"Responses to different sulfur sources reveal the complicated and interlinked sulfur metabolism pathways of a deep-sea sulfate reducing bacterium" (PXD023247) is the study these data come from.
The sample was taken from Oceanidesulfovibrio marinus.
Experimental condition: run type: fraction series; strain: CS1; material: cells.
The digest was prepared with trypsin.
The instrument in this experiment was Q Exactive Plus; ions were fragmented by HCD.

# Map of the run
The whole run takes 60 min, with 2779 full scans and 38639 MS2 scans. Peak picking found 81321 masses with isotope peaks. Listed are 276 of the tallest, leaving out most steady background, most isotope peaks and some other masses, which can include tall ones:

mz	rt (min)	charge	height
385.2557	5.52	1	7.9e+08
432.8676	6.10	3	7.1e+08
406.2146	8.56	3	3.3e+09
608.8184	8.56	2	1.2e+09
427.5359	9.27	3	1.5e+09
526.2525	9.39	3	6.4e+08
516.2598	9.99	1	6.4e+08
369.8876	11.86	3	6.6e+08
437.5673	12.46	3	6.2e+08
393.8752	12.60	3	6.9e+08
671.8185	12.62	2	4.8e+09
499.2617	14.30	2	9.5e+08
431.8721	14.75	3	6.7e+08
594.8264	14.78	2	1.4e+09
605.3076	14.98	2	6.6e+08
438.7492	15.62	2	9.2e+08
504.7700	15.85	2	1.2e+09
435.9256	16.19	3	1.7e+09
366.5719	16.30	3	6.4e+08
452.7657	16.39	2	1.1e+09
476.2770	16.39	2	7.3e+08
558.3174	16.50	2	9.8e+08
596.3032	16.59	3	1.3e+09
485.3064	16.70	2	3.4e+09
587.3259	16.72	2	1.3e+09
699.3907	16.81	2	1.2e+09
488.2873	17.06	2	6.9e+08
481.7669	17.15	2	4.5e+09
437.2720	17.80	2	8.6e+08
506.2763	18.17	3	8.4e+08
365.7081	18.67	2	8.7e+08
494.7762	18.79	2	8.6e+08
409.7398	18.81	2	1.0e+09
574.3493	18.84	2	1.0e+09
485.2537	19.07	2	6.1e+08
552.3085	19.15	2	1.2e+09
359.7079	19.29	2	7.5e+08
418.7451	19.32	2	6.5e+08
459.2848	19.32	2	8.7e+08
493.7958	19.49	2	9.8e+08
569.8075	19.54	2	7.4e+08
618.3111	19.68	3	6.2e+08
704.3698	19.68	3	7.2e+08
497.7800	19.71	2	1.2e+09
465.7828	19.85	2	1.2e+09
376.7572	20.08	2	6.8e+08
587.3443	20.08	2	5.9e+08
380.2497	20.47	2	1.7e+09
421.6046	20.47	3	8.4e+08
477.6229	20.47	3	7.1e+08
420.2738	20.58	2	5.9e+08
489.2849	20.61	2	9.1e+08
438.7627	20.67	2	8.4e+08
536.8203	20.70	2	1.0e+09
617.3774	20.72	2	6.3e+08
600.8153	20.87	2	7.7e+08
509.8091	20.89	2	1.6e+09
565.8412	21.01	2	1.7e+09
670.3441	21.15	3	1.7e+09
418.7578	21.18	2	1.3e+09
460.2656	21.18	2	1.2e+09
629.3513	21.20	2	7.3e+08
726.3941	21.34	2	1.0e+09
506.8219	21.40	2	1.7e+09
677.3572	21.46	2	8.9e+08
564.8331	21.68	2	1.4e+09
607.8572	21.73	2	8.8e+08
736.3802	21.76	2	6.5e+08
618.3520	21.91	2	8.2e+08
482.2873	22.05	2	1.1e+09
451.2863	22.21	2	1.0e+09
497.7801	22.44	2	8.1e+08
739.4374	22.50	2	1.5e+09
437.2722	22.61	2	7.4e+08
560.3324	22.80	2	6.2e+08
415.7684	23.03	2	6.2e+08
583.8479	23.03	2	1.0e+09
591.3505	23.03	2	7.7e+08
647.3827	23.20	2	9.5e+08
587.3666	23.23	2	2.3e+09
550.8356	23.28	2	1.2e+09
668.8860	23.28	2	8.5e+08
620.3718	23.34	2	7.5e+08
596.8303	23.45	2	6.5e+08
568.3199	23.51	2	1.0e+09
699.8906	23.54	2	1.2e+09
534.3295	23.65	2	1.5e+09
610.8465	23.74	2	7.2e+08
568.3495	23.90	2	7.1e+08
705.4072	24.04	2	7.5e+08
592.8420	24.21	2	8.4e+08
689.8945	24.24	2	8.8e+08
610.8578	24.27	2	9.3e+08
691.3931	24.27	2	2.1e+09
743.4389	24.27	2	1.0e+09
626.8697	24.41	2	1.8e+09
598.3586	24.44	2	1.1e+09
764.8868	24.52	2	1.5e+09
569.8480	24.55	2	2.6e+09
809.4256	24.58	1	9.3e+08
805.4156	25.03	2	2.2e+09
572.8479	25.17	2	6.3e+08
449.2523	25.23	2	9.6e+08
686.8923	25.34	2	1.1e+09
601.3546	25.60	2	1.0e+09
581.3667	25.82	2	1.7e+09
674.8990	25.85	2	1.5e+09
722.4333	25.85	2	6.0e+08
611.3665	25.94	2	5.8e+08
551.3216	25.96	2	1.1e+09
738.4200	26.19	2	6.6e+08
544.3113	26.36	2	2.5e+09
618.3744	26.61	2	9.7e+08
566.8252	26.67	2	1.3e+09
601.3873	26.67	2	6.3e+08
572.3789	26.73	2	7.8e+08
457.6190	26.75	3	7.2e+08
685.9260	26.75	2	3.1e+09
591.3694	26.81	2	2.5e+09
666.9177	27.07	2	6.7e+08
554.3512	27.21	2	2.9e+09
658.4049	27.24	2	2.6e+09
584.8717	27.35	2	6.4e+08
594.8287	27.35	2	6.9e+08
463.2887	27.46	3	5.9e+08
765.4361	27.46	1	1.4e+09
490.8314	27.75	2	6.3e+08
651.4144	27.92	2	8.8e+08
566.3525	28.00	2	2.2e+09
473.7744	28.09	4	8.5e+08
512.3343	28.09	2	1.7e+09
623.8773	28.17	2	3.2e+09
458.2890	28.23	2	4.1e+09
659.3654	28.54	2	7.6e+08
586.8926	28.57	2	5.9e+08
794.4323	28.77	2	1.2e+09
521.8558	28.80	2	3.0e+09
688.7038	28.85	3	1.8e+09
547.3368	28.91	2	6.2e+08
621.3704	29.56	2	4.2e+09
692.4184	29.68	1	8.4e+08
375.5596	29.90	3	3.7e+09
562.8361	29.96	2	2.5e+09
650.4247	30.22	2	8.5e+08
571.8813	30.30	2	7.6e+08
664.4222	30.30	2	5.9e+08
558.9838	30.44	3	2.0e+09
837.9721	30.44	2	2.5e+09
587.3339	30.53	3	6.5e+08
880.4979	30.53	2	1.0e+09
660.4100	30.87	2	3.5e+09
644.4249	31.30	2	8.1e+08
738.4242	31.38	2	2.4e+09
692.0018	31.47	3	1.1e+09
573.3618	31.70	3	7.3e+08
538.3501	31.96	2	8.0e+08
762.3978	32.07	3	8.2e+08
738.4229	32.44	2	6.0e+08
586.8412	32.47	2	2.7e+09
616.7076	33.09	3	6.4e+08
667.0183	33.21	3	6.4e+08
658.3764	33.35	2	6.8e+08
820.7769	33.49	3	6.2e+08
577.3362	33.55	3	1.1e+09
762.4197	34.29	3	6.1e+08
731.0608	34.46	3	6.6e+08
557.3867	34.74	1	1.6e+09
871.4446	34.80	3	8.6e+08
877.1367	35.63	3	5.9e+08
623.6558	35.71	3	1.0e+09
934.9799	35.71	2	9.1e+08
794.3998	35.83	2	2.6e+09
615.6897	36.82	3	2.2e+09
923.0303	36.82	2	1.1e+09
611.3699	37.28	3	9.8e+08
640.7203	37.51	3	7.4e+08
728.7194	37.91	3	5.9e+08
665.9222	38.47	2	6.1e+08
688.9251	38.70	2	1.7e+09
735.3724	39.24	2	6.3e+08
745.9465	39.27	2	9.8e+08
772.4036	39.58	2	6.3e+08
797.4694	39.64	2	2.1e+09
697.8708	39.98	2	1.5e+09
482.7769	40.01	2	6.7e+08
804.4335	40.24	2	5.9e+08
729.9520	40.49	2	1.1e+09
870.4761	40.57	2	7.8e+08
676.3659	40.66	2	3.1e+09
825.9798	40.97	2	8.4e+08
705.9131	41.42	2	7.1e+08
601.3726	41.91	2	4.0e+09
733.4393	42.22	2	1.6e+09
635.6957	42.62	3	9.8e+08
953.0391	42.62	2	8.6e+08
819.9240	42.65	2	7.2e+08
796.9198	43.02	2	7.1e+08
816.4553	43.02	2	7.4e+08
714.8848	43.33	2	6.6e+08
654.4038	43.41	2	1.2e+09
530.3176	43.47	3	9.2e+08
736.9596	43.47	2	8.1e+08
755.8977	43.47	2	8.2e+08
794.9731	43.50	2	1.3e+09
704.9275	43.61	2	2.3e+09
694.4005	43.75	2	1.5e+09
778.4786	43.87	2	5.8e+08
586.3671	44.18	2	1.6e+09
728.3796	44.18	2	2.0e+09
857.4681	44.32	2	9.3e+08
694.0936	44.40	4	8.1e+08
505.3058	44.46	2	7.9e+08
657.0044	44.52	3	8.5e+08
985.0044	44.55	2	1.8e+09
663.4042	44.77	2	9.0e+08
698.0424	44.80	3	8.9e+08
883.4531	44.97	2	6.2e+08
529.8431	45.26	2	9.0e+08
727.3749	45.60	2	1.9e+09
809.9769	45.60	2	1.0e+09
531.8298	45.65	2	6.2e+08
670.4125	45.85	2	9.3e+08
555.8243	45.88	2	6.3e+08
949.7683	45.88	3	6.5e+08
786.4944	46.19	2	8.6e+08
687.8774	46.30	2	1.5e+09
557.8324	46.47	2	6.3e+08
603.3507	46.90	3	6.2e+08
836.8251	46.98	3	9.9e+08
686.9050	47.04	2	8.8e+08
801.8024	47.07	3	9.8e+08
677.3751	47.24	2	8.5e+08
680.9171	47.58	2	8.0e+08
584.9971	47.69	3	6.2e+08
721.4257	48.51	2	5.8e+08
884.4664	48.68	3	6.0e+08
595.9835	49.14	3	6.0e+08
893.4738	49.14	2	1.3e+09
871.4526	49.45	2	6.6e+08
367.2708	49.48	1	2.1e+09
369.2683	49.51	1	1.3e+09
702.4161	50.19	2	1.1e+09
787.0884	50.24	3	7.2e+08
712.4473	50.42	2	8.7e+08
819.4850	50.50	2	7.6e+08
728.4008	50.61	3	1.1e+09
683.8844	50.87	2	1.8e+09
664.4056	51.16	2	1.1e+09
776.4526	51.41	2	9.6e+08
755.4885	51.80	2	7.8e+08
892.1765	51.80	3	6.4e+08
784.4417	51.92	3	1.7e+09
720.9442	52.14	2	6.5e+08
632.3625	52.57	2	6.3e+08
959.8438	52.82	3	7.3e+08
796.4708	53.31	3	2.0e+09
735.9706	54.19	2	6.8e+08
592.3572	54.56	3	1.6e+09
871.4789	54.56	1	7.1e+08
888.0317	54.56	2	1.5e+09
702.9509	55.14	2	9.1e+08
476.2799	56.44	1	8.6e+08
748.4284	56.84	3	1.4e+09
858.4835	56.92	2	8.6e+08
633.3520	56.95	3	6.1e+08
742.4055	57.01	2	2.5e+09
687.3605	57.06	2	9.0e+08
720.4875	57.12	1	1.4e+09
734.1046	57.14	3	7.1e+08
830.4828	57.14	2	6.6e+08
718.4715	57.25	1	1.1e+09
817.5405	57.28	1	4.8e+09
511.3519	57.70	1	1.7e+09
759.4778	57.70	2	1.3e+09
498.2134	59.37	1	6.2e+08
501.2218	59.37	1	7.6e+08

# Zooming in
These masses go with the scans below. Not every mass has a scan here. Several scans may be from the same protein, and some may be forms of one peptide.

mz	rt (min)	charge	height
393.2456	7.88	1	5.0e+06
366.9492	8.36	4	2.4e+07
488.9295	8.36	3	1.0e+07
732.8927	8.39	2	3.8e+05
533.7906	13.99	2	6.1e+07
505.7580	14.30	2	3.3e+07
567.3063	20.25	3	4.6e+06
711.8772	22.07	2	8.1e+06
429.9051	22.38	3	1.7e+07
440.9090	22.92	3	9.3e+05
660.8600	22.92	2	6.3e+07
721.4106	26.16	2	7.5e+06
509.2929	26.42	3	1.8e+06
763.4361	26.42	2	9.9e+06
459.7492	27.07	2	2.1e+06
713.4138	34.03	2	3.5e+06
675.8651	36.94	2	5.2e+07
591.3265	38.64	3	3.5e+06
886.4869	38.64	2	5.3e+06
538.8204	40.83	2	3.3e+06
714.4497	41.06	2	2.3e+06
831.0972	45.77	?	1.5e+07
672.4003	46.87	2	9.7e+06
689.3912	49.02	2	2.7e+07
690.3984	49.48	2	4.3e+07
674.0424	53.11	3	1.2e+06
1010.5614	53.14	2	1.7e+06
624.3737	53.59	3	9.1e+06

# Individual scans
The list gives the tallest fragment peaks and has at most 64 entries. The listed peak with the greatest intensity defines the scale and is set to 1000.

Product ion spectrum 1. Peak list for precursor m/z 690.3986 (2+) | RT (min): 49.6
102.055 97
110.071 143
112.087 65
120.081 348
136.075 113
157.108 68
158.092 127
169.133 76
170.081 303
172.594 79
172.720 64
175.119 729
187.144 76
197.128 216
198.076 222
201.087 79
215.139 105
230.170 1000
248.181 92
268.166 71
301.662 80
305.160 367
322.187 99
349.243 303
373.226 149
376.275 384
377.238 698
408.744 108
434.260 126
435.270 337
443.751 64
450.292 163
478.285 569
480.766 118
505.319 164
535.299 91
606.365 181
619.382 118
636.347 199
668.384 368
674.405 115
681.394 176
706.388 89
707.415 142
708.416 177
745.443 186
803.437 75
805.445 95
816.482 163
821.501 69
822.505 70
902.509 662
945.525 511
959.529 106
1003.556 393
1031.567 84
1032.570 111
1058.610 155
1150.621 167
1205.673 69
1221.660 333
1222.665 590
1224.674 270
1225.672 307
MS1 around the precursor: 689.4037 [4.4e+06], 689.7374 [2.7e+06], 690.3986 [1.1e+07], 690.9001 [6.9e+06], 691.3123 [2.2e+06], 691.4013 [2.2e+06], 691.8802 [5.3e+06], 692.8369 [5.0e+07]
Assignment: (tmt)-FTPVAAEIFR - 99%
Identified fragments:
* 102.055 = immonium E
* 112.087 = immonium R-NH3
* 120.081 = immonium F
* 157.108 = y1-H2O
* 158.092 = y1-NH3
* 169.133 = int. PV-CO
* 175.119 = y1
* 197.128 = int. PV
* 201.087 = int. AE
* 230.170 = cleaved tag
* 268.166 = int. PVA
* 305.160 = y2-NH3
* 322.187 = y2
* 349.243 = a1
* 377.238 = b1
* 435.270 = y3
* 450.292 = a2
* 478.285 = b2
* 674.405 = b4
* 681.394 = precursor-H2O++
* 706.388 = y6
* 745.443 = b5
* 816.482 = b6
* 902.509 = y8
* 945.525 = b7
* 1003.556 = y9
* 1058.610 = b8
* 1205.673 = b9

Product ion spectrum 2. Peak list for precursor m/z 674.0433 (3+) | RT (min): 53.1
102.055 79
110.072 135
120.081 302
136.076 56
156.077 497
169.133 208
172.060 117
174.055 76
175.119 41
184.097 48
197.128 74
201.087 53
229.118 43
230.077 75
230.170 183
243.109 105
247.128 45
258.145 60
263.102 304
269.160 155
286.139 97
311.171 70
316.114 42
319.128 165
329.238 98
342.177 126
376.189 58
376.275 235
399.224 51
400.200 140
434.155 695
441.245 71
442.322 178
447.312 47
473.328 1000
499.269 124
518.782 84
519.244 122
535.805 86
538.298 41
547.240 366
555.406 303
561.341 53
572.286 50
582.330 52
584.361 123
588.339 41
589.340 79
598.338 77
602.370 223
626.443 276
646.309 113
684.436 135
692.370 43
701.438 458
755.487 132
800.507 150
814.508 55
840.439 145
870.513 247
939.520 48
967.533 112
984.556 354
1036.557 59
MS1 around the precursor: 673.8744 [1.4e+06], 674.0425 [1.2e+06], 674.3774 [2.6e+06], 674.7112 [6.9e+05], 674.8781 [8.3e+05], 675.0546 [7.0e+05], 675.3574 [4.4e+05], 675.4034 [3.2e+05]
Assignment: (tmt)-VLLAEDNPVNQVVMLH - 99%
Identified fragments:
* 102.055 = immonium E
* 110.072 = immonium H
* 156.077 = y1
* 230.170 = cleaved tag
* 269.160 = y2
* 311.171 = int. NPV
* 316.114 = int. AED
* 329.238 = b1
* 342.177 = int. VNQ
* 400.200 = y3
* 441.245 = int. VNQV
* 442.322 = b2
* 499.269 = y4
* 518.782 = y9++
* 538.298 = int. PVNQV
* 555.406 = b3
* 598.338 = y5
* 626.443 = b4
* 755.487 = b5
* 840.439 = y7
* 870.513 = b6
* 967.533 = b7-NH3
* 984.556 = b7
* 1036.557 = y9

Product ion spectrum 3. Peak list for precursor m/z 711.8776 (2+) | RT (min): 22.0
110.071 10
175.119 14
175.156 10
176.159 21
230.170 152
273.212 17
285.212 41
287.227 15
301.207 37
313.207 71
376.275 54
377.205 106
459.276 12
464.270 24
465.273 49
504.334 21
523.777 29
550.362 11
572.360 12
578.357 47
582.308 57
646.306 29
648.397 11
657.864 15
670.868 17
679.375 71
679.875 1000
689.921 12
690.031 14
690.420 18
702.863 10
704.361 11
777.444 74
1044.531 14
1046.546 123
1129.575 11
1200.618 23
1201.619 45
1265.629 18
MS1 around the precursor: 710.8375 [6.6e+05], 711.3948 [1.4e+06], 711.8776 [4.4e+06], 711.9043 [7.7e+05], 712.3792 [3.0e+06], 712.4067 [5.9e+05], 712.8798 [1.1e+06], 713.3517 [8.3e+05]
Assignment: (tmt)-M(ox)PGDSWQK(tmt) - 99%
Identified fragments:
* 230.170 = cleaved tag
* 376.275 = y1
* 377.205 = b1
* 504.334 = y2
* 523.777 = y7++
* 582.308 = b4-CH4SO
* 646.306 = b4
* 679.875 = precursor-CH4SO++
* 702.863 = precursor-H2O++
* 777.444 = y4
* 1046.546 = y7

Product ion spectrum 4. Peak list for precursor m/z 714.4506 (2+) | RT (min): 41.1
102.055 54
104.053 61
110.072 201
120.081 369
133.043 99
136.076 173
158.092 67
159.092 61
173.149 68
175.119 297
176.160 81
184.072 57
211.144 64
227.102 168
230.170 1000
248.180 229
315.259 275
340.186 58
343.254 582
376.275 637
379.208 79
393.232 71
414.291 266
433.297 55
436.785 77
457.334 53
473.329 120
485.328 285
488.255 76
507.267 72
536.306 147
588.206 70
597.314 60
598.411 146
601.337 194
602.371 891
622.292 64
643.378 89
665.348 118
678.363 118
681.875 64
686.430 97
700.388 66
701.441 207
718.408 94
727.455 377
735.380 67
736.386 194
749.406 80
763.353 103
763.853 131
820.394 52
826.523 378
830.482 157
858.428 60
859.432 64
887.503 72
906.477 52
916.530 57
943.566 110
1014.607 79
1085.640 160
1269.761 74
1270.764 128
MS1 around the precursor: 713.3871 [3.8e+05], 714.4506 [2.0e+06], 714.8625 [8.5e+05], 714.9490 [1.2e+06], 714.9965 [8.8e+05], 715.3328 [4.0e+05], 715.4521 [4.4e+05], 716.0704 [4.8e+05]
Assignment: (tmt)-IAALEVPEK(tmt) - 99%
Identified fragments:
* 102.055 = immonium E
* 227.102 = int. PE
* 230.170 = cleaved tag
* 315.259 = a1
* 343.254 = b1
* 376.275 = y1
* 414.291 = b2
* 457.334 = a3
* 485.328 = b3
* 598.411 = b4
* 602.371 = y3
* 701.441 = y4
* 727.455 = b5
* 826.523 = b6
* 830.482 = y5
* 943.566 = y6
* 1014.607 = y7
* 1085.640 = y8

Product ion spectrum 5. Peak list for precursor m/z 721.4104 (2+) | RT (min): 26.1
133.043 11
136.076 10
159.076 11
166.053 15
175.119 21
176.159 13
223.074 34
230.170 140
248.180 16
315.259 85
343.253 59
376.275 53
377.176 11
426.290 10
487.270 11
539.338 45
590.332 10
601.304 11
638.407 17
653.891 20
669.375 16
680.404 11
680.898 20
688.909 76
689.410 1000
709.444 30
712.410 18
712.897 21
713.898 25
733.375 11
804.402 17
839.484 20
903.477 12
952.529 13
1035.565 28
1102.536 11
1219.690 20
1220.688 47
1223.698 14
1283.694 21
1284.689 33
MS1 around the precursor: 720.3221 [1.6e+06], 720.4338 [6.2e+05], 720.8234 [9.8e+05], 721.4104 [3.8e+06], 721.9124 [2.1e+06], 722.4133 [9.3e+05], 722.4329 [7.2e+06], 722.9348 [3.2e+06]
Assignment: (tmt)-IM(ox)NEAVYK(tmt) - 99%
Identified fragments:
* 136.076 = immonium Y
* 230.170 = cleaved tag
* 315.259 = a1
* 343.253 = b1
* 376.275 = y1
* 426.290 = b2-CH4SO
* 539.338 = y2
* 638.407 = y3
* 669.375 = b4-CH4SO
* 689.410 = precursor-CH4SO++
* 709.444 = y4
* 712.410 = precursor-H2O++
* 712.897 = precursor-NH3++
* 733.375 = b4
* 839.484 = b6-CH4SO
* 903.477 = b6
* 952.529 = y6
* 1035.565 = y7-CH4SO

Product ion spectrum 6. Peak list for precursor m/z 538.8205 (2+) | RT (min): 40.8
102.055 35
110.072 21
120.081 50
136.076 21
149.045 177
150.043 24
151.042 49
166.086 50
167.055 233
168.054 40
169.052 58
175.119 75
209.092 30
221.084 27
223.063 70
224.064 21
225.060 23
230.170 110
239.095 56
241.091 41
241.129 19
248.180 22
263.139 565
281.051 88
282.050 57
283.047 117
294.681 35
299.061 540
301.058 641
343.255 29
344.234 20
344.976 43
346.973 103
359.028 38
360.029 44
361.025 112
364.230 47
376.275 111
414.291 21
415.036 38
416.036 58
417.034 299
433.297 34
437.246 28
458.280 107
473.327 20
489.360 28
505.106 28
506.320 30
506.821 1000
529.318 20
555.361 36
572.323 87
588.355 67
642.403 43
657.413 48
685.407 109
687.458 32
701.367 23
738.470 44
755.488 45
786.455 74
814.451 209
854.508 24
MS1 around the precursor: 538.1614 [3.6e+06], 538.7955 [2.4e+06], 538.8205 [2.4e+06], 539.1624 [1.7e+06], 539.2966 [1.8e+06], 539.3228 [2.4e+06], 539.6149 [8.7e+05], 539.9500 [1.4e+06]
Assignment: (tmt)-LDALLM(ox)R - 90%
Identified fragments:
* 175.119 = y1
* 230.170 = cleaved tag
* 343.255 = b1
* 458.280 = b2
* 506.821 = precursor-CH4SO++
* 529.318 = b3
* 555.361 = y5-CH4SO
* 642.403 = b4
* 755.488 = b5

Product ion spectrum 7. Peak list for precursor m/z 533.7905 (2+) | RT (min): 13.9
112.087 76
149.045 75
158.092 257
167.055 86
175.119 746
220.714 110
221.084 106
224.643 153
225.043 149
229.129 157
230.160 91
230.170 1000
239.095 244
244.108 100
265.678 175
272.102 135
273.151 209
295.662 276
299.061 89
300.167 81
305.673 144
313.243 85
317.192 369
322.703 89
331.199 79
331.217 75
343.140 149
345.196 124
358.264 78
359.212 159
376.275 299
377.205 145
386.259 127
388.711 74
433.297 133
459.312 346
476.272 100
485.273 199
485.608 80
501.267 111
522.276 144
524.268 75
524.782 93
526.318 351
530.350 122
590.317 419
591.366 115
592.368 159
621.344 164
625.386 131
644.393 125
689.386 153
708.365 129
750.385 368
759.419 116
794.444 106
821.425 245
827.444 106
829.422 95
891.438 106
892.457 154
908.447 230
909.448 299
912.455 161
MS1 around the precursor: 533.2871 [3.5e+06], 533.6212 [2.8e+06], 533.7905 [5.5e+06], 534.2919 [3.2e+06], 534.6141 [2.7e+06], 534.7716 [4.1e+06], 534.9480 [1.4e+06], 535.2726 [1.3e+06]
Assignment: (tmt)-EYVEAAR - 99%
Identified fragments:
* 112.087 = immonium R-NH3
* 158.092 = y1-NH3
* 175.119 = y1
* 229.129 = y2-NH3
* 230.170 = cleaved tag
* 300.167 = y3-NH3
* 317.192 = y3
* 331.217 = a1
* 359.212 = b1
* 522.276 = b2
* 524.782 = precursor-H2O++
* 621.344 = b3
* 708.365 = y6
* 750.385 = b4
* 821.425 = b5
* 892.457 = b6

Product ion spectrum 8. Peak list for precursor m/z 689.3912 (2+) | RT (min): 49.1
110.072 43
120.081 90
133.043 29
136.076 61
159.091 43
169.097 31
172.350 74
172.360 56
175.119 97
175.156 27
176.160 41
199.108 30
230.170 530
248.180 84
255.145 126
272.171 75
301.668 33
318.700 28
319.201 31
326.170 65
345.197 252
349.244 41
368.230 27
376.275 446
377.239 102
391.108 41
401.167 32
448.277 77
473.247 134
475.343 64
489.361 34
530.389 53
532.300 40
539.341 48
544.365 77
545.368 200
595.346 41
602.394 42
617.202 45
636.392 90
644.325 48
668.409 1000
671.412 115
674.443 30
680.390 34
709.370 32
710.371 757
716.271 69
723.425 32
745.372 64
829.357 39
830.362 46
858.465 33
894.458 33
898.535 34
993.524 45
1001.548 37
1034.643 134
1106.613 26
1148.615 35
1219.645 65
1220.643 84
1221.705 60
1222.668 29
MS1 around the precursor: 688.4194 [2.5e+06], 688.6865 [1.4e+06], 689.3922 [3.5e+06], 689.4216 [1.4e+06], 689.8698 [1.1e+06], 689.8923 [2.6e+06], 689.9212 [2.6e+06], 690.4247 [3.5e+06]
Assignment: (tmt)-FAFDPSVLPR - 99%
Identified fragments:
* 120.081 = immonium F
* 175.119 = y1
* 230.170 = cleaved tag
* 255.145 = y2-NH3
* 272.171 = y2
* 349.244 = a1
* 368.230 = y3-NH3
* 377.239 = b1
* 448.277 = b2
* 595.346 = b3
* 668.409 = y6
* 680.390 = precursor-H2O++
* 710.371 = b4
* 894.458 = b6
* 993.524 = b7
* 1001.548 = y9
* 1106.613 = b8

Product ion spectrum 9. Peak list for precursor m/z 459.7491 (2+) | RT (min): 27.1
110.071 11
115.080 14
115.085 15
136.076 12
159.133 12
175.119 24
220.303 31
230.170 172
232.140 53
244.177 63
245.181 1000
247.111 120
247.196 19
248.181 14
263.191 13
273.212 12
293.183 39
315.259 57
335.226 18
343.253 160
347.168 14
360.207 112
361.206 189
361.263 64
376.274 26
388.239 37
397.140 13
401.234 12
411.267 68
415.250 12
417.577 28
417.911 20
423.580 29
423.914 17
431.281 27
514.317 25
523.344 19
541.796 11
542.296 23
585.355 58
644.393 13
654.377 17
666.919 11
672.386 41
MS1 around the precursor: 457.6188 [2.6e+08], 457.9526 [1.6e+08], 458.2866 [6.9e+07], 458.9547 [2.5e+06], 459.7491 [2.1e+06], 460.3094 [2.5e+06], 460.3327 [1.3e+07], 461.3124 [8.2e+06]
Assignment: (tmt)-NGLASPM - 65%
Identified fragments:
* 230.170 = cleaved tag
* 247.111 = y2
* 401.234 = b2
* 514.317 = b3
* 585.355 = b4
* 644.393 = a5
* 654.377 = b5-H2O
* 672.386 = b5

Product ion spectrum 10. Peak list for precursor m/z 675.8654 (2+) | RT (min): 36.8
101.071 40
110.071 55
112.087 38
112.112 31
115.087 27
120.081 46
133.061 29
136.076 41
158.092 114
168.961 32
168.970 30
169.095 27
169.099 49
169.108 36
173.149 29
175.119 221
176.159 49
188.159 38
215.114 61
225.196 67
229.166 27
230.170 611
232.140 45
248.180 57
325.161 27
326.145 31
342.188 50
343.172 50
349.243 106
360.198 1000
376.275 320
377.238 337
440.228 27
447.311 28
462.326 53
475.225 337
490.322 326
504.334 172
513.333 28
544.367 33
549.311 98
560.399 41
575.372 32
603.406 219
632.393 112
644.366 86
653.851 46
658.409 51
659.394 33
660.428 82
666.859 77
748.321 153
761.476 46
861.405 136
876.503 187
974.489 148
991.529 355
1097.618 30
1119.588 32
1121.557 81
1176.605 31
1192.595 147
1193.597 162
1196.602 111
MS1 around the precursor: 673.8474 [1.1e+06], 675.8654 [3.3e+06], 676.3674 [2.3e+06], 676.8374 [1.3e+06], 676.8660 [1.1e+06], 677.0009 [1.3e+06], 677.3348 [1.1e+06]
Assignment: (tmt)-FLLGTDDQGR - 99%
Identified fragments:
* 101.071 = immonium Q
* 112.087 = immonium R-NH3
* 120.081 = immonium F
* 158.092 = y1-NH3
* 175.119 = y1
* 215.114 = y2-NH3
* 230.170 = cleaved tag
* 232.140 = y2
* 342.188 = y3-H2O
* 343.172 = y3-NH3
* 349.243 = a1
* 360.198 = y3
* 377.238 = b1
* 462.326 = a2
* 475.225 = y4
* 490.322 = b2
* 603.406 = b3
* 660.428 = b4
* 666.859 = precursor-H2O++
* 748.321 = y7
* 761.476 = b5
* 861.405 = y8
* 876.503 = b6
* 974.489 = y9
* 991.529 = b7
* 1119.588 = b8
* 1176.605 = b9

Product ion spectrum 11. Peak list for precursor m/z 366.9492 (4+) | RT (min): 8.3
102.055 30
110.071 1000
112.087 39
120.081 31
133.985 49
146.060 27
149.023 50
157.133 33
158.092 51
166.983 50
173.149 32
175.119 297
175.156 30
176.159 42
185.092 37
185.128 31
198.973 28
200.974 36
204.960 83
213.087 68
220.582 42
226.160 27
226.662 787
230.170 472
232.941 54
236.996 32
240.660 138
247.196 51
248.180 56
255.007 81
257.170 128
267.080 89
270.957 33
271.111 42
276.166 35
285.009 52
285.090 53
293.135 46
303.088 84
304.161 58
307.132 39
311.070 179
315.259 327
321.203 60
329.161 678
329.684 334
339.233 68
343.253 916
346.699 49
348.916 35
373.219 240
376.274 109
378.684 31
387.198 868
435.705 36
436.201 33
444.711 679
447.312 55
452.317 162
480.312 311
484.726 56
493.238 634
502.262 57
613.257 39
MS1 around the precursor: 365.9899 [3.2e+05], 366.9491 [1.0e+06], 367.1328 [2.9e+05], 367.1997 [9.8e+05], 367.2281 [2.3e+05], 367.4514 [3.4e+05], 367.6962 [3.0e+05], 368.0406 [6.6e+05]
Assignment: (tmt)-LHPDDREPTR - 99%
Identified fragments:
* 102.055 = immonium E
* 110.071 = immonium H
* 112.087 = immonium R-NH3
* 158.092 = y1-NH3
* 175.119 = y1
* 185.092 = int. PD-CO
* 213.087 = int. PD
* 230.170 = cleaved tag
* 240.660 = b2++
* 276.166 = y2
* 315.259 = a1
* 329.161 = y8+++
* 329.684 = y5++
* 343.253 = b1
* 346.699 = b4++
* 373.219 = y3
* 378.684 = y6-NH3++
* 387.198 = y6++
* 435.705 = y7-H2O++
* 436.201 = y7-NH3++
* 444.711 = y7++
* 452.317 = a2
* 480.312 = b2
* 484.726 = y8-NH3++
* 493.238 = y8++
* 502.262 = y4
* 613.257 = int. PDDRE

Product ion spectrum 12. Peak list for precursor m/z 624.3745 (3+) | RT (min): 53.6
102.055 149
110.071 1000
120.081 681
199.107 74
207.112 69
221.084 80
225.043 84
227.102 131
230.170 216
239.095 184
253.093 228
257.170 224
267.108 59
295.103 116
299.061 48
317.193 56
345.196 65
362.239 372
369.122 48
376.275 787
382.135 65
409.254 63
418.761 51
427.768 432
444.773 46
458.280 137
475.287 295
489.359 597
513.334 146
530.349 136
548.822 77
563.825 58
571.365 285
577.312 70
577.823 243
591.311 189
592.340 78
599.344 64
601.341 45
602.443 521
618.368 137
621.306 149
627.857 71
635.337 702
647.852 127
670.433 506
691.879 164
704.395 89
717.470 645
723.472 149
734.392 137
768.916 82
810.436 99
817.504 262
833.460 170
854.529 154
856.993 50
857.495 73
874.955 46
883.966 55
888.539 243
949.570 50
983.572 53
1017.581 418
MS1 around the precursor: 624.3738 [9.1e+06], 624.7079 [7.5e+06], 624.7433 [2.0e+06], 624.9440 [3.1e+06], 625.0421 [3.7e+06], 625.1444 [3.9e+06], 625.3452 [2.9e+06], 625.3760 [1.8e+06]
Assignment: (tmt)-DLIVFAEHDLLK(tmt) - 99%
Identified fragments:
* 102.055 = immonium E
* 110.071 = immonium H
* 120.081 = immonium F
* 230.170 = cleaved tag
* 253.093 = int. HD
* 267.108 = int. EH
* 345.196 = b1
* 376.275 = y1
* 382.135 = int. EHD
* 418.761 = y5-H2O++
* 427.768 = y5++
* 458.280 = b2
* 489.359 = y2
* 571.365 = b3
* 577.823 = b8++
* 592.340 = y8-H2O++
* 601.341 = y8++
* 602.443 = y3
* 618.368 = precursor-H2O+++
* 635.337 = b9++
* 670.433 = b4
* 691.879 = b10++
* 717.470 = y4
* 817.504 = b5
* 854.529 = y5
* 888.539 = b6
* 983.572 = y6
* 1017.581 = b7
Probable co-eluting peptide: (tmt)-FEDIVPNHLLETEVASFPEPLHK(tmt) (5+), giving y2 513.334, b3 621.306, y4 723.472, b4 734.392, b5 833.460, y6 949.570

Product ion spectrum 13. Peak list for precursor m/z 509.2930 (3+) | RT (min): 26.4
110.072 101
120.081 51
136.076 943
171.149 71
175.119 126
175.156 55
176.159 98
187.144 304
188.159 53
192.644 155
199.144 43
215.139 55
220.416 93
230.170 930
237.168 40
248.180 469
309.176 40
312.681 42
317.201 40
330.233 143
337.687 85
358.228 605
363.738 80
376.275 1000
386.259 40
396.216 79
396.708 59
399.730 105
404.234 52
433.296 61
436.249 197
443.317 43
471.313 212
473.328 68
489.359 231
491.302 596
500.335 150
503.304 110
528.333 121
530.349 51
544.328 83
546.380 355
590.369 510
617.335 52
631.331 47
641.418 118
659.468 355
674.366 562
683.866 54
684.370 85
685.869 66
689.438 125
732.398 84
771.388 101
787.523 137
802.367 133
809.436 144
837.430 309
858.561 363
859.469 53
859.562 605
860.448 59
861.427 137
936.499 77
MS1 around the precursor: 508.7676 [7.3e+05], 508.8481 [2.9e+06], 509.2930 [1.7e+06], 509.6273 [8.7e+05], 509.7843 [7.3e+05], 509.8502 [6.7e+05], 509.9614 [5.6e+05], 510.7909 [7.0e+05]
Assignment: (tmt)-SSVNGYVVDK(tmt) - 99%
Identified fragments:
* 136.076 = immonium Y
* 230.170 = cleaved tag
* 317.201 = b1
* 376.275 = y1
* 404.234 = b2
* 491.302 = y2
* 503.304 = b3
* 590.369 = y3
* 674.366 = b5
* 689.438 = y4
* 809.436 = a6
* 837.430 = b6
* 936.499 = b7

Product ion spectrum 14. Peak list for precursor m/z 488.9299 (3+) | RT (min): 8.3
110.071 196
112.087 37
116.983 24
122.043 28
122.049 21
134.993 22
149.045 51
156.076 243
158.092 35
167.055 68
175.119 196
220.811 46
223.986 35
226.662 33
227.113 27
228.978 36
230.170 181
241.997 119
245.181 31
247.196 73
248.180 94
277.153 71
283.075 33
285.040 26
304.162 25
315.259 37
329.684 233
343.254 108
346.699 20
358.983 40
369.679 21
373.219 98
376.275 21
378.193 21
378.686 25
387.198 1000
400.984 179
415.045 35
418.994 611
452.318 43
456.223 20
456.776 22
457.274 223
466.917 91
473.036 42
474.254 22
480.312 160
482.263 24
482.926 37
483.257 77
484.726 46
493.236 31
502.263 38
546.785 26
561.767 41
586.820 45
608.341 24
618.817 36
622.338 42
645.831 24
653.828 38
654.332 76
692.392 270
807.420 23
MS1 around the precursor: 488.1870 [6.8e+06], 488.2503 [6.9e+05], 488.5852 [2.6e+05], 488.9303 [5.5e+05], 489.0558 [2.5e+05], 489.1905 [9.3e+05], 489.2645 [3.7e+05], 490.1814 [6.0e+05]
Same neutral mass as scan 11, in a different charge state and at about the same time. Recurring here: that scan's b2, b4++, y1, y3, y4, y5++, y6++ and y8++.
Assignment: (tmt)-LHPDDREPTR - 99%
Identified fragments:
* 110.071 = immonium H
* 112.087 = immonium R-NH3
* 158.092 = y1-NH3
* 175.119 = y1
* 230.170 = cleaved tag
* 315.259 = a1
* 329.684 = y5++
* 343.254 = b1
* 346.699 = b4++
* 373.219 = y3
* 378.193 = y6-H2O++
* 378.686 = y6-NH3++
* 387.198 = y6++
* 452.318 = a2
* 480.312 = b2
* 482.263 = b6++
* 482.926 = precursor-H2O+++
* 483.257 = precursor-NH3+++
* 484.726 = y8-NH3++
* 493.236 = y8++
* 502.263 = y4
* 546.785 = b7++
* 561.767 = y9++
* 645.831 = b9++
* 692.392 = b4
* 807.420 = b5

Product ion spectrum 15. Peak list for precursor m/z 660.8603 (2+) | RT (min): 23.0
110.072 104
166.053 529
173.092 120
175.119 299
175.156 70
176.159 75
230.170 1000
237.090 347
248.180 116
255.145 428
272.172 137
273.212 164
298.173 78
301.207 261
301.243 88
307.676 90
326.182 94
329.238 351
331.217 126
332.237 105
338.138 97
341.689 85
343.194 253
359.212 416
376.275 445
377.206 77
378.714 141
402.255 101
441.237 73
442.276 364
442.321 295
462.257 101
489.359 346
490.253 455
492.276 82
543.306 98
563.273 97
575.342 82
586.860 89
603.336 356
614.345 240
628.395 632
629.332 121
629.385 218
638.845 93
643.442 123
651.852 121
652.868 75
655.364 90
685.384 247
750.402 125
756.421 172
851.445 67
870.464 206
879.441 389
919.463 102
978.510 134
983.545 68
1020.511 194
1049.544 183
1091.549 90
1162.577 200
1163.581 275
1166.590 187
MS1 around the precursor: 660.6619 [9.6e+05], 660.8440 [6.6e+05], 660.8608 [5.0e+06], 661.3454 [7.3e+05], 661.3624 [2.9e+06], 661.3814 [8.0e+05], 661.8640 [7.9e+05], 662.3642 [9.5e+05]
Assignment: (tmt)-ATSGGFEVAPR - 99%
Identified fragments:
* 175.119 = y1
* 230.170 = cleaved tag
* 255.145 = y2-NH3
* 272.172 = y2
* 273.212 = a1
* 301.207 = b1
* 326.182 = y3-NH3
* 402.255 = b2
* 442.276 = y4
* 603.336 = b5
* 651.852 = precursor-H2O++
* 750.402 = b6
* 851.445 = a7
* 879.441 = b7
* 919.463 = y9
* 978.510 = b8
* 1020.511 = y10
* 1049.544 = b9

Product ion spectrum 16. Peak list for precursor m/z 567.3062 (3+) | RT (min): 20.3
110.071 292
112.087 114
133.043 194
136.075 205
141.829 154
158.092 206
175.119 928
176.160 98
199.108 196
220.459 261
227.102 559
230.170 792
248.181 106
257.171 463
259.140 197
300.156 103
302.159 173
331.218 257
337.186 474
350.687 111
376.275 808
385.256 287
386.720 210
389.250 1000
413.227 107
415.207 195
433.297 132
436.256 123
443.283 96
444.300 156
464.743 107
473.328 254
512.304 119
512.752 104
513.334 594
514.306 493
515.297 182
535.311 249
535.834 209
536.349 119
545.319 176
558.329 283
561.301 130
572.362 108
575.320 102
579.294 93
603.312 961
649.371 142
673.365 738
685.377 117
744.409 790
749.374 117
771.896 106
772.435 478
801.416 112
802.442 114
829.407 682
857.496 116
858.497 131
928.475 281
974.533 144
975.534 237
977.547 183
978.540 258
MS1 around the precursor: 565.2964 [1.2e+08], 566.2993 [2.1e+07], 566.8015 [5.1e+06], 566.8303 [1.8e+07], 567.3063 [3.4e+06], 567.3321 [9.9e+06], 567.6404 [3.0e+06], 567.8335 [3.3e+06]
Assignment: (tmt)-VGGC(cam)PEVVC(cam)HK(tmt) - 99%
Identified fragments:
* 110.071 = immonium H
* 133.043 = immonium C(cam)
* 230.170 = cleaved tag
* 257.171 = y2++
* 337.186 = y3++
* 376.275 = y1
* 386.720 = y4++
* 436.256 = y5++
* 443.283 = b3
* 513.334 = y2
* 561.301 = precursor-H2O+++
* 575.320 = a4
* 603.312 = b4
* 673.365 = y3
* 772.435 = y4
* 801.416 = a6
* 829.407 = b6
* 928.475 = b7

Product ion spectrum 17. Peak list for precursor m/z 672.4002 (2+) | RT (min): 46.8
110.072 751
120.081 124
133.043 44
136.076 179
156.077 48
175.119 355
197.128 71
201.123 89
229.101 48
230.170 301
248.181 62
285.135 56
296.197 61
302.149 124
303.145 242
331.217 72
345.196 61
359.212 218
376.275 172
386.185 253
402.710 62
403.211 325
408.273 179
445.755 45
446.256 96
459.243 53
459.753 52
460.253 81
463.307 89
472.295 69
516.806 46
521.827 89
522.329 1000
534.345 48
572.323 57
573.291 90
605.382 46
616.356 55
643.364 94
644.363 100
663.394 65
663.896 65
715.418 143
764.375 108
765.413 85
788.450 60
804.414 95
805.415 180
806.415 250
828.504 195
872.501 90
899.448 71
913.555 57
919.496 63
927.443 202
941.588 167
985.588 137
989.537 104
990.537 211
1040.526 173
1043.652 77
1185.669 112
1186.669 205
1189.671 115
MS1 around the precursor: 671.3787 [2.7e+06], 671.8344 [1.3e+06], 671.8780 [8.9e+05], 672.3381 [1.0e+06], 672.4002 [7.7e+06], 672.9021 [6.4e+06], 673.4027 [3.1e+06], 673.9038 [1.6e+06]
Assignment: (tmt)-ELGSVLLPMR - 99%
Identified fragments:
* 175.119 = y1
* 230.170 = cleaved tag
* 331.217 = a1
* 359.212 = b1
* 386.185 = y3-NH3
* 403.211 = y3
* 472.295 = b2
* 616.356 = b4
* 663.394 = precursor-H2O++
* 663.896 = precursor-H2O++ isotope
* 715.418 = b5
* 828.504 = b6
* 872.501 = y8
* 941.588 = b7
* 985.588 = y9

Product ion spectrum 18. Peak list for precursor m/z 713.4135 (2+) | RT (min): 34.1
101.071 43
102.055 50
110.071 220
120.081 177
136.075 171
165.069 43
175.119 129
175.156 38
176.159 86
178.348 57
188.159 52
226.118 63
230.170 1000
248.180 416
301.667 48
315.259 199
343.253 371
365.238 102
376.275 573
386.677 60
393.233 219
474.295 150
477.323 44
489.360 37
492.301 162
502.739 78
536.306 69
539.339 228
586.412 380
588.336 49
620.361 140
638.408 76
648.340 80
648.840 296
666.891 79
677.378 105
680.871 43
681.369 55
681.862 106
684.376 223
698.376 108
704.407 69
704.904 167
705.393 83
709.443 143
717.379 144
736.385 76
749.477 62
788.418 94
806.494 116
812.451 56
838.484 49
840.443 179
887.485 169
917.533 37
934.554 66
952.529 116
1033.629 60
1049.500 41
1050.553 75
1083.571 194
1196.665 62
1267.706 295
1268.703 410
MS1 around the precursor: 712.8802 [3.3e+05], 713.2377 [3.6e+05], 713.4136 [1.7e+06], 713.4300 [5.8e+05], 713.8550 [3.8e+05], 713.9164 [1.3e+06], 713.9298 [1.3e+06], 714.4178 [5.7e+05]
Against scan 5, the neutral mass is about 15.99 Da lighter. Recurring here: that scan's b1, y1, y2, y3, y4 and y6. Moved by the same mass: that scan's b4 to 717.379, b6 to 887.485.
Assignment: (tmt)-IMNEAVYK(tmt) - 99%
Identified fragments:
* 102.055 = immonium E
* 136.075 = immonium Y
* 230.170 = cleaved tag
* 315.259 = a1
* 343.253 = b1
* 376.275 = y1
* 474.295 = b2
* 539.339 = y2
* 588.336 = b3
* 638.408 = y3
* 704.407 = precursor-H2O++
* 704.904 = precursor-NH3++
* 709.443 = y4
* 717.379 = b4
* 788.418 = b5
* 838.484 = y5
* 887.485 = b6
* 952.529 = y6
* 1050.553 = b7
* 1083.571 = y7

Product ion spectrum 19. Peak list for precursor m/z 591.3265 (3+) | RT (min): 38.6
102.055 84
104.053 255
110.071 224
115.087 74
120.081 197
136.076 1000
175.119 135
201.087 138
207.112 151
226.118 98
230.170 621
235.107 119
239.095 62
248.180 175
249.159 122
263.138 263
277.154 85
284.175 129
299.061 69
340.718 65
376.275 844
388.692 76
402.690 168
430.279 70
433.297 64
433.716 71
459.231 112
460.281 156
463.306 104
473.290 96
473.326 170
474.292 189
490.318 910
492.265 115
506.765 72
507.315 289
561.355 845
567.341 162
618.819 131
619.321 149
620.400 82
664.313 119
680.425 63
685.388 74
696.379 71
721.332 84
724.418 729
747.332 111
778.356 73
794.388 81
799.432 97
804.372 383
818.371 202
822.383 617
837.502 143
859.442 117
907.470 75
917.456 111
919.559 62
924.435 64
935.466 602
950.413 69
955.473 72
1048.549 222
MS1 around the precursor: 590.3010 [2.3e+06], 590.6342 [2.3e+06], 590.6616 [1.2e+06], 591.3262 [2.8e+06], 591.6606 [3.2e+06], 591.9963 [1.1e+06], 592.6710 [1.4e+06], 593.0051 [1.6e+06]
Assignment: (tmt)-FDGDGTIIYANK(tmt) - 99%
Identified fragments:
* 120.081 = immonium F
* 136.076 = immonium Y
* 207.112 = int. YA-CO
* 230.170 = cleaved tag
* 235.107 = int. YA
* 249.159 = int. IY-CO
* 277.154 = int. IY
* 376.275 = y1
* 473.290 = y2-NH3
* 490.318 = y2
* 492.265 = b2
* 561.355 = y3
* 664.313 = b4
* 721.332 = b5
* 724.418 = y4
* 794.388 = a6
* 804.372 = b6-H2O
* 822.383 = b6
* 837.502 = y5
* 907.470 = a7
* 917.456 = b7-H2O
* 935.466 = b7
* 1048.549 = b8

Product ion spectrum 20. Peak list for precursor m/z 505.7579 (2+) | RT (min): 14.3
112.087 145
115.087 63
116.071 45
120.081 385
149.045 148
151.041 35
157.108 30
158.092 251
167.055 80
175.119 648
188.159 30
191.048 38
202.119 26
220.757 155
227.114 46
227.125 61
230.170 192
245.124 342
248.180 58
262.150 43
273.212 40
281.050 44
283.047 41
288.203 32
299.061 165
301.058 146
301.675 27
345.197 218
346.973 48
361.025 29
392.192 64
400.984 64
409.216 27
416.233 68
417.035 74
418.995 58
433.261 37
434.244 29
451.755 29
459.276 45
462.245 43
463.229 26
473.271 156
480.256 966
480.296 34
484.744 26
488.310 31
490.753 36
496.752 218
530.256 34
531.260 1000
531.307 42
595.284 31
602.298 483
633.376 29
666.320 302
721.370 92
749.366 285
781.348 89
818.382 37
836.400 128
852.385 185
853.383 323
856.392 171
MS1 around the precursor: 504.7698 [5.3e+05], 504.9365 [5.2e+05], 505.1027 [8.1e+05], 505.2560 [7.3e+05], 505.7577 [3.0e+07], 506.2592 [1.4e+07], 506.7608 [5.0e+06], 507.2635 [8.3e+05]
Assignment: (tmt)-DADAFSR - 99%
Identified fragments:
* 112.087 = immonium R-NH3
* 120.081 = immonium F
* 157.108 = y1-H2O
* 158.092 = y1-NH3
* 175.119 = y1
* 230.170 = cleaved tag
* 245.124 = y2-NH3
* 262.150 = y2
* 345.197 = b1
* 392.192 = y3-NH3
* 409.216 = y3
* 416.233 = b2
* 462.245 = y4-H2O
* 463.229 = y4-NH3
* 480.256 = y4
* 496.752 = precursor-H2O++
* 531.260 = b3
* 595.284 = y5
* 602.298 = b4
* 666.320 = y6
* 721.370 = a5
* 749.366 = b5
* 818.382 = b6-H2O
* 836.400 = b6

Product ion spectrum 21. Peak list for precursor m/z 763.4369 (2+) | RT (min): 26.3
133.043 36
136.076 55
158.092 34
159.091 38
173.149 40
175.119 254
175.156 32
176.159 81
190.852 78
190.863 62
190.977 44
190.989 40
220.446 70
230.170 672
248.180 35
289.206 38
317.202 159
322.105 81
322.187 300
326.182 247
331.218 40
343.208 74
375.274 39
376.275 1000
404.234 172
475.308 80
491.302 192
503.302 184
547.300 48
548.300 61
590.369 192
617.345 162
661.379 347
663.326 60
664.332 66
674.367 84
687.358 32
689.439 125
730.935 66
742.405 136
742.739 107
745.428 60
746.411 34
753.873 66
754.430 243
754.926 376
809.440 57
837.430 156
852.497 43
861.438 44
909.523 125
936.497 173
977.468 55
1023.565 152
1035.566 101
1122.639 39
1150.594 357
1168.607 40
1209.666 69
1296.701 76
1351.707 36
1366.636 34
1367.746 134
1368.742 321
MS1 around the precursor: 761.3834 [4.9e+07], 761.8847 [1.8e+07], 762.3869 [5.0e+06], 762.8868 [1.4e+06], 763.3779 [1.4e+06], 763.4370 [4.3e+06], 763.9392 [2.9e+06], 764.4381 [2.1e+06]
The same neutral mass as scan 13, in a different charge state and at about the same time. The peaks in common include scan 13's b3, b5, b6, b7, y1, y2, y3 and y4.
Assignment: (tmt)-SSVNGYVVDK(tmt) - 99%
Identified fragments:
* 136.076 = immonium Y
* 230.170 = cleaved tag
* 289.206 = a1
* 317.202 = b1
* 376.275 = y1
* 404.234 = b2
* 475.308 = a3
* 491.302 = y2
* 503.302 = b3
* 590.369 = y3
* 617.345 = b4
* 674.367 = b5
* 689.439 = y4
* 754.430 = precursor-H2O++
* 754.926 = precursor-NH3++
* 809.440 = a6
* 837.430 = b6
* 852.497 = y5
* 909.523 = y6
* 936.497 = b7
* 1023.565 = y7
* 1035.566 = b8
* 1122.639 = y8
* 1150.594 = b9
* 1209.666 = y9

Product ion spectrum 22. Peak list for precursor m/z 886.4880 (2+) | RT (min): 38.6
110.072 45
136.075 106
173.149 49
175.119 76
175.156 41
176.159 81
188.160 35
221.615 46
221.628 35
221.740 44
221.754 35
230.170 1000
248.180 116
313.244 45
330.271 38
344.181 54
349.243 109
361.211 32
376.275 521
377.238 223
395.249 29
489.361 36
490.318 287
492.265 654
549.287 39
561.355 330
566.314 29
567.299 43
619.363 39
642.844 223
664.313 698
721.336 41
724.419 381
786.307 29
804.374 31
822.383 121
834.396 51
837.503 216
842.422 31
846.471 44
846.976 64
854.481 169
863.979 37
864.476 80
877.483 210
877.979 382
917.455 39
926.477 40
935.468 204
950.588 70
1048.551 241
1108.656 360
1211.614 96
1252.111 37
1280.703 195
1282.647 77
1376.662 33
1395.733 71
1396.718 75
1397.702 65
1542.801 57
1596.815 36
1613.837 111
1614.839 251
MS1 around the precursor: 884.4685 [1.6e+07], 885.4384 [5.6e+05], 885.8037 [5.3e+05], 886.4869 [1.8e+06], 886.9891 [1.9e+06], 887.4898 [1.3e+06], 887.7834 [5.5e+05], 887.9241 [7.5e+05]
The same neutral mass as scan 19, in a different charge state and at about the same time. Shared peaks include scan 19's b6, b7, b8, y1, y2, y3, y4 and y5.
Assignment: (tmt)-FDGDGTIIYANK(tmt) - 99%
Identified fragments:
* 136.075 = immonium Y
* 230.170 = cleaved tag
* 349.243 = a1
* 376.275 = y1
* 377.238 = b1
* 490.318 = y2
* 492.265 = b2
* 549.287 = b3
* 561.355 = y3
* 664.313 = b4
* 721.336 = b5
* 724.419 = y4
* 804.374 = b6-H2O
* 822.383 = b6
* 837.503 = y5
* 877.483 = precursor-H2O++
* 877.979 = precursor-NH3++
* 917.455 = b7-H2O
* 935.468 = b7
* 950.588 = y6
* 1048.551 = b8
* 1108.656 = y8
* 1211.614 = b9
* 1280.703 = y10
* 1282.647 = b10
* 1395.733 = y11

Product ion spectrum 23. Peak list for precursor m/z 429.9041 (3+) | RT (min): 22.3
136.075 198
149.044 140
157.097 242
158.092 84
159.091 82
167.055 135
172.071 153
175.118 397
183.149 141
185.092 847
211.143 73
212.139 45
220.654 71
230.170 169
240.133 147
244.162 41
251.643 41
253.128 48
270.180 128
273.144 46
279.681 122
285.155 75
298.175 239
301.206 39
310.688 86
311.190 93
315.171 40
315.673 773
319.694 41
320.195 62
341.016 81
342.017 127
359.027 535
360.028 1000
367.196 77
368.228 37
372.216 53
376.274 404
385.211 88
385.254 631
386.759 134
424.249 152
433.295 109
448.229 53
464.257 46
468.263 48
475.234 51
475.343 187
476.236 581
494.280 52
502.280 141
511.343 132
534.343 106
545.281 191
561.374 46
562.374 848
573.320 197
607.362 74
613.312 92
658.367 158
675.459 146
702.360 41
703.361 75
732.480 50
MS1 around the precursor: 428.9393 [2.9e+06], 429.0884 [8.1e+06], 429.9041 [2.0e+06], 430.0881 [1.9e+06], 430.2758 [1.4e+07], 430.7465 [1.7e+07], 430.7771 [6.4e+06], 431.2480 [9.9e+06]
Assignment: (tmt)-REDLPSWR - 99%
Identified fragments:
* 158.092 = y1-NH3
* 159.091 = immonium W
* 175.118 = y1
* 230.170 = cleaved tag
* 273.144 = y4++
* 315.673 = b3++
* 372.216 = b4++
* 448.229 = y3
* 464.257 = b6++
* 545.281 = y4
* 613.312 = b3-NH3
* 658.367 = y5

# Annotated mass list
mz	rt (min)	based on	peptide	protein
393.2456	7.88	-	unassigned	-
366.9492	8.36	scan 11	(tmt)-LHPDDREPTR	Sensory/regulatory protein RpfC (A0A6P1ZDP1)
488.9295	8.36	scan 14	(tmt)-LHPDDREPTR	Sensory/regulatory protein RpfC (A0A6P1ZDP1)
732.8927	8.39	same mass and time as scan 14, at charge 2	(tmt)-LHPDDREPTR	Sensory/regulatory protein RpfC (A0A6P1ZDP1)
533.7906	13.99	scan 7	(tmt)-EYVEAAR	ABC transporter permease (A0A6P1ZDL3)
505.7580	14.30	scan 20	(tmt)-DADAFSR	Sensory/regulatory protein RpfC (A0A6P1ZDP1)
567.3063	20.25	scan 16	(tmt)-VGGC(cam)PEVVC(cam)HK(tmt)	Glycosyltransferase (A0ABX6ND20)
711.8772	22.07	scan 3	(tmt)-M(ox)PGDSWQK(tmt)	glgB
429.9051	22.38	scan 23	(tmt)-REDLPSWR	Sensory/regulatory protein RpfC (A0A6P1ZDP1)
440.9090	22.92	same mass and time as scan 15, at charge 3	(tmt)-ATSGGFEVAPR	Sensory/regulatory protein RpfC (A0A6P1ZDP1)
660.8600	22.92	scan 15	(tmt)-ATSGGFEVAPR	Sensory/regulatory protein RpfC (A0A6P1ZDP1)
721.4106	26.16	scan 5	(tmt)-IM(ox)NEAVYK(tmt)	glgB
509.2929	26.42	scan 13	(tmt)-SSVNGYVVDK(tmt)	glgB
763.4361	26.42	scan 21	(tmt)-SSVNGYVVDK(tmt)	glgB
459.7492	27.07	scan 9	(tmt)-NGLASPM (uncertain)	glgB, if the peptide is right
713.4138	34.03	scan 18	(tmt)-IMNEAVYK(tmt)	glgB
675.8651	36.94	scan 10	(tmt)-FLLGTDDQGR	ABC transporter permease (A0A6P1ZDL3)
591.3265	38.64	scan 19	(tmt)-FDGDGTIIYANK(tmt)	Sensory/regulatory protein RpfC (A0A6P1ZDP1)
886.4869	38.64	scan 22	(tmt)-FDGDGTIIYANK(tmt)	Sensory/regulatory protein RpfC (A0A6P1ZDP1)
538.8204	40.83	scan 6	(tmt)-LDALLM(ox)R	ABC transporter permease (A0A6P1ZDL3)
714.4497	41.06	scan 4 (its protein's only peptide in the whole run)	(tmt)-IAALEVPEK(tmt)	Cupin type-1 domain-containing protein (A0A6P1ZKG4) (rests on one peptide)
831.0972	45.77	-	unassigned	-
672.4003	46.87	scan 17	(tmt)-ELGSVLLPMR	Sensory/regulatory protein RpfC (A0A6P1ZDP1)
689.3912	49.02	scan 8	(tmt)-FAFDPSVLPR	Glycosyltransferase (A0ABX6ND20)
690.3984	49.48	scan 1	(tmt)-FTPVAAEIFR	Sensory/regulatory protein RpfC (A0A6P1ZDP1)
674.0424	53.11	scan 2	(tmt)-VLLAEDNPVNQVVMLH	Sensory/regulatory protein RpfC (A0A6P1ZDP1)
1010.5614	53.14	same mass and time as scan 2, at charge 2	(tmt)-VLLAEDNPVNQVVMLH	Sensory/regulatory protein RpfC (A0A6P1ZDP1)
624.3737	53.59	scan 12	(tmt)-DLIVFAEHDLLK(tmt)	Sensory/regulatory protein RpfC (A0A6P1ZDP1)

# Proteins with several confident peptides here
- Scans 1, 2, 11, 12, 14, 15, 17, 19, 20, 22 and 23: 9 peptides of Sensory/regulatory protein RpfC (DQK91_15265, A0A6P1ZDP1). These scans cover residues 288-294, 385-395, 398-409, 748-757, 932-939, 1143-1154, 1425-1434, 1589-1598 and 1763-1778 of its 1897 residues.
- Scans 3, 5, 13, 18 and 21: 3 peptides of 1,4-alpha-glucan branching enzyme GlgB (glgB, A0A6M4X8Z9). These scans cover residues 102-111, 354-361 and 452-459 of its 637 residues. Scan 9 may belong here too.
- Scans 6, 7 and 10: 3 peptides of ABC transporter permease (DQK91_19545, A0A6P1ZDL3). These scans cover residues 72-81, 123-129 and 194-200 of its 305 residues.
- Scans 8 and 16: 2 peptides of Glycosyltransferase (E8L03_03010, A0ABX6ND20). These scans cover residues 68-77 and 300-310 of its 380 residues.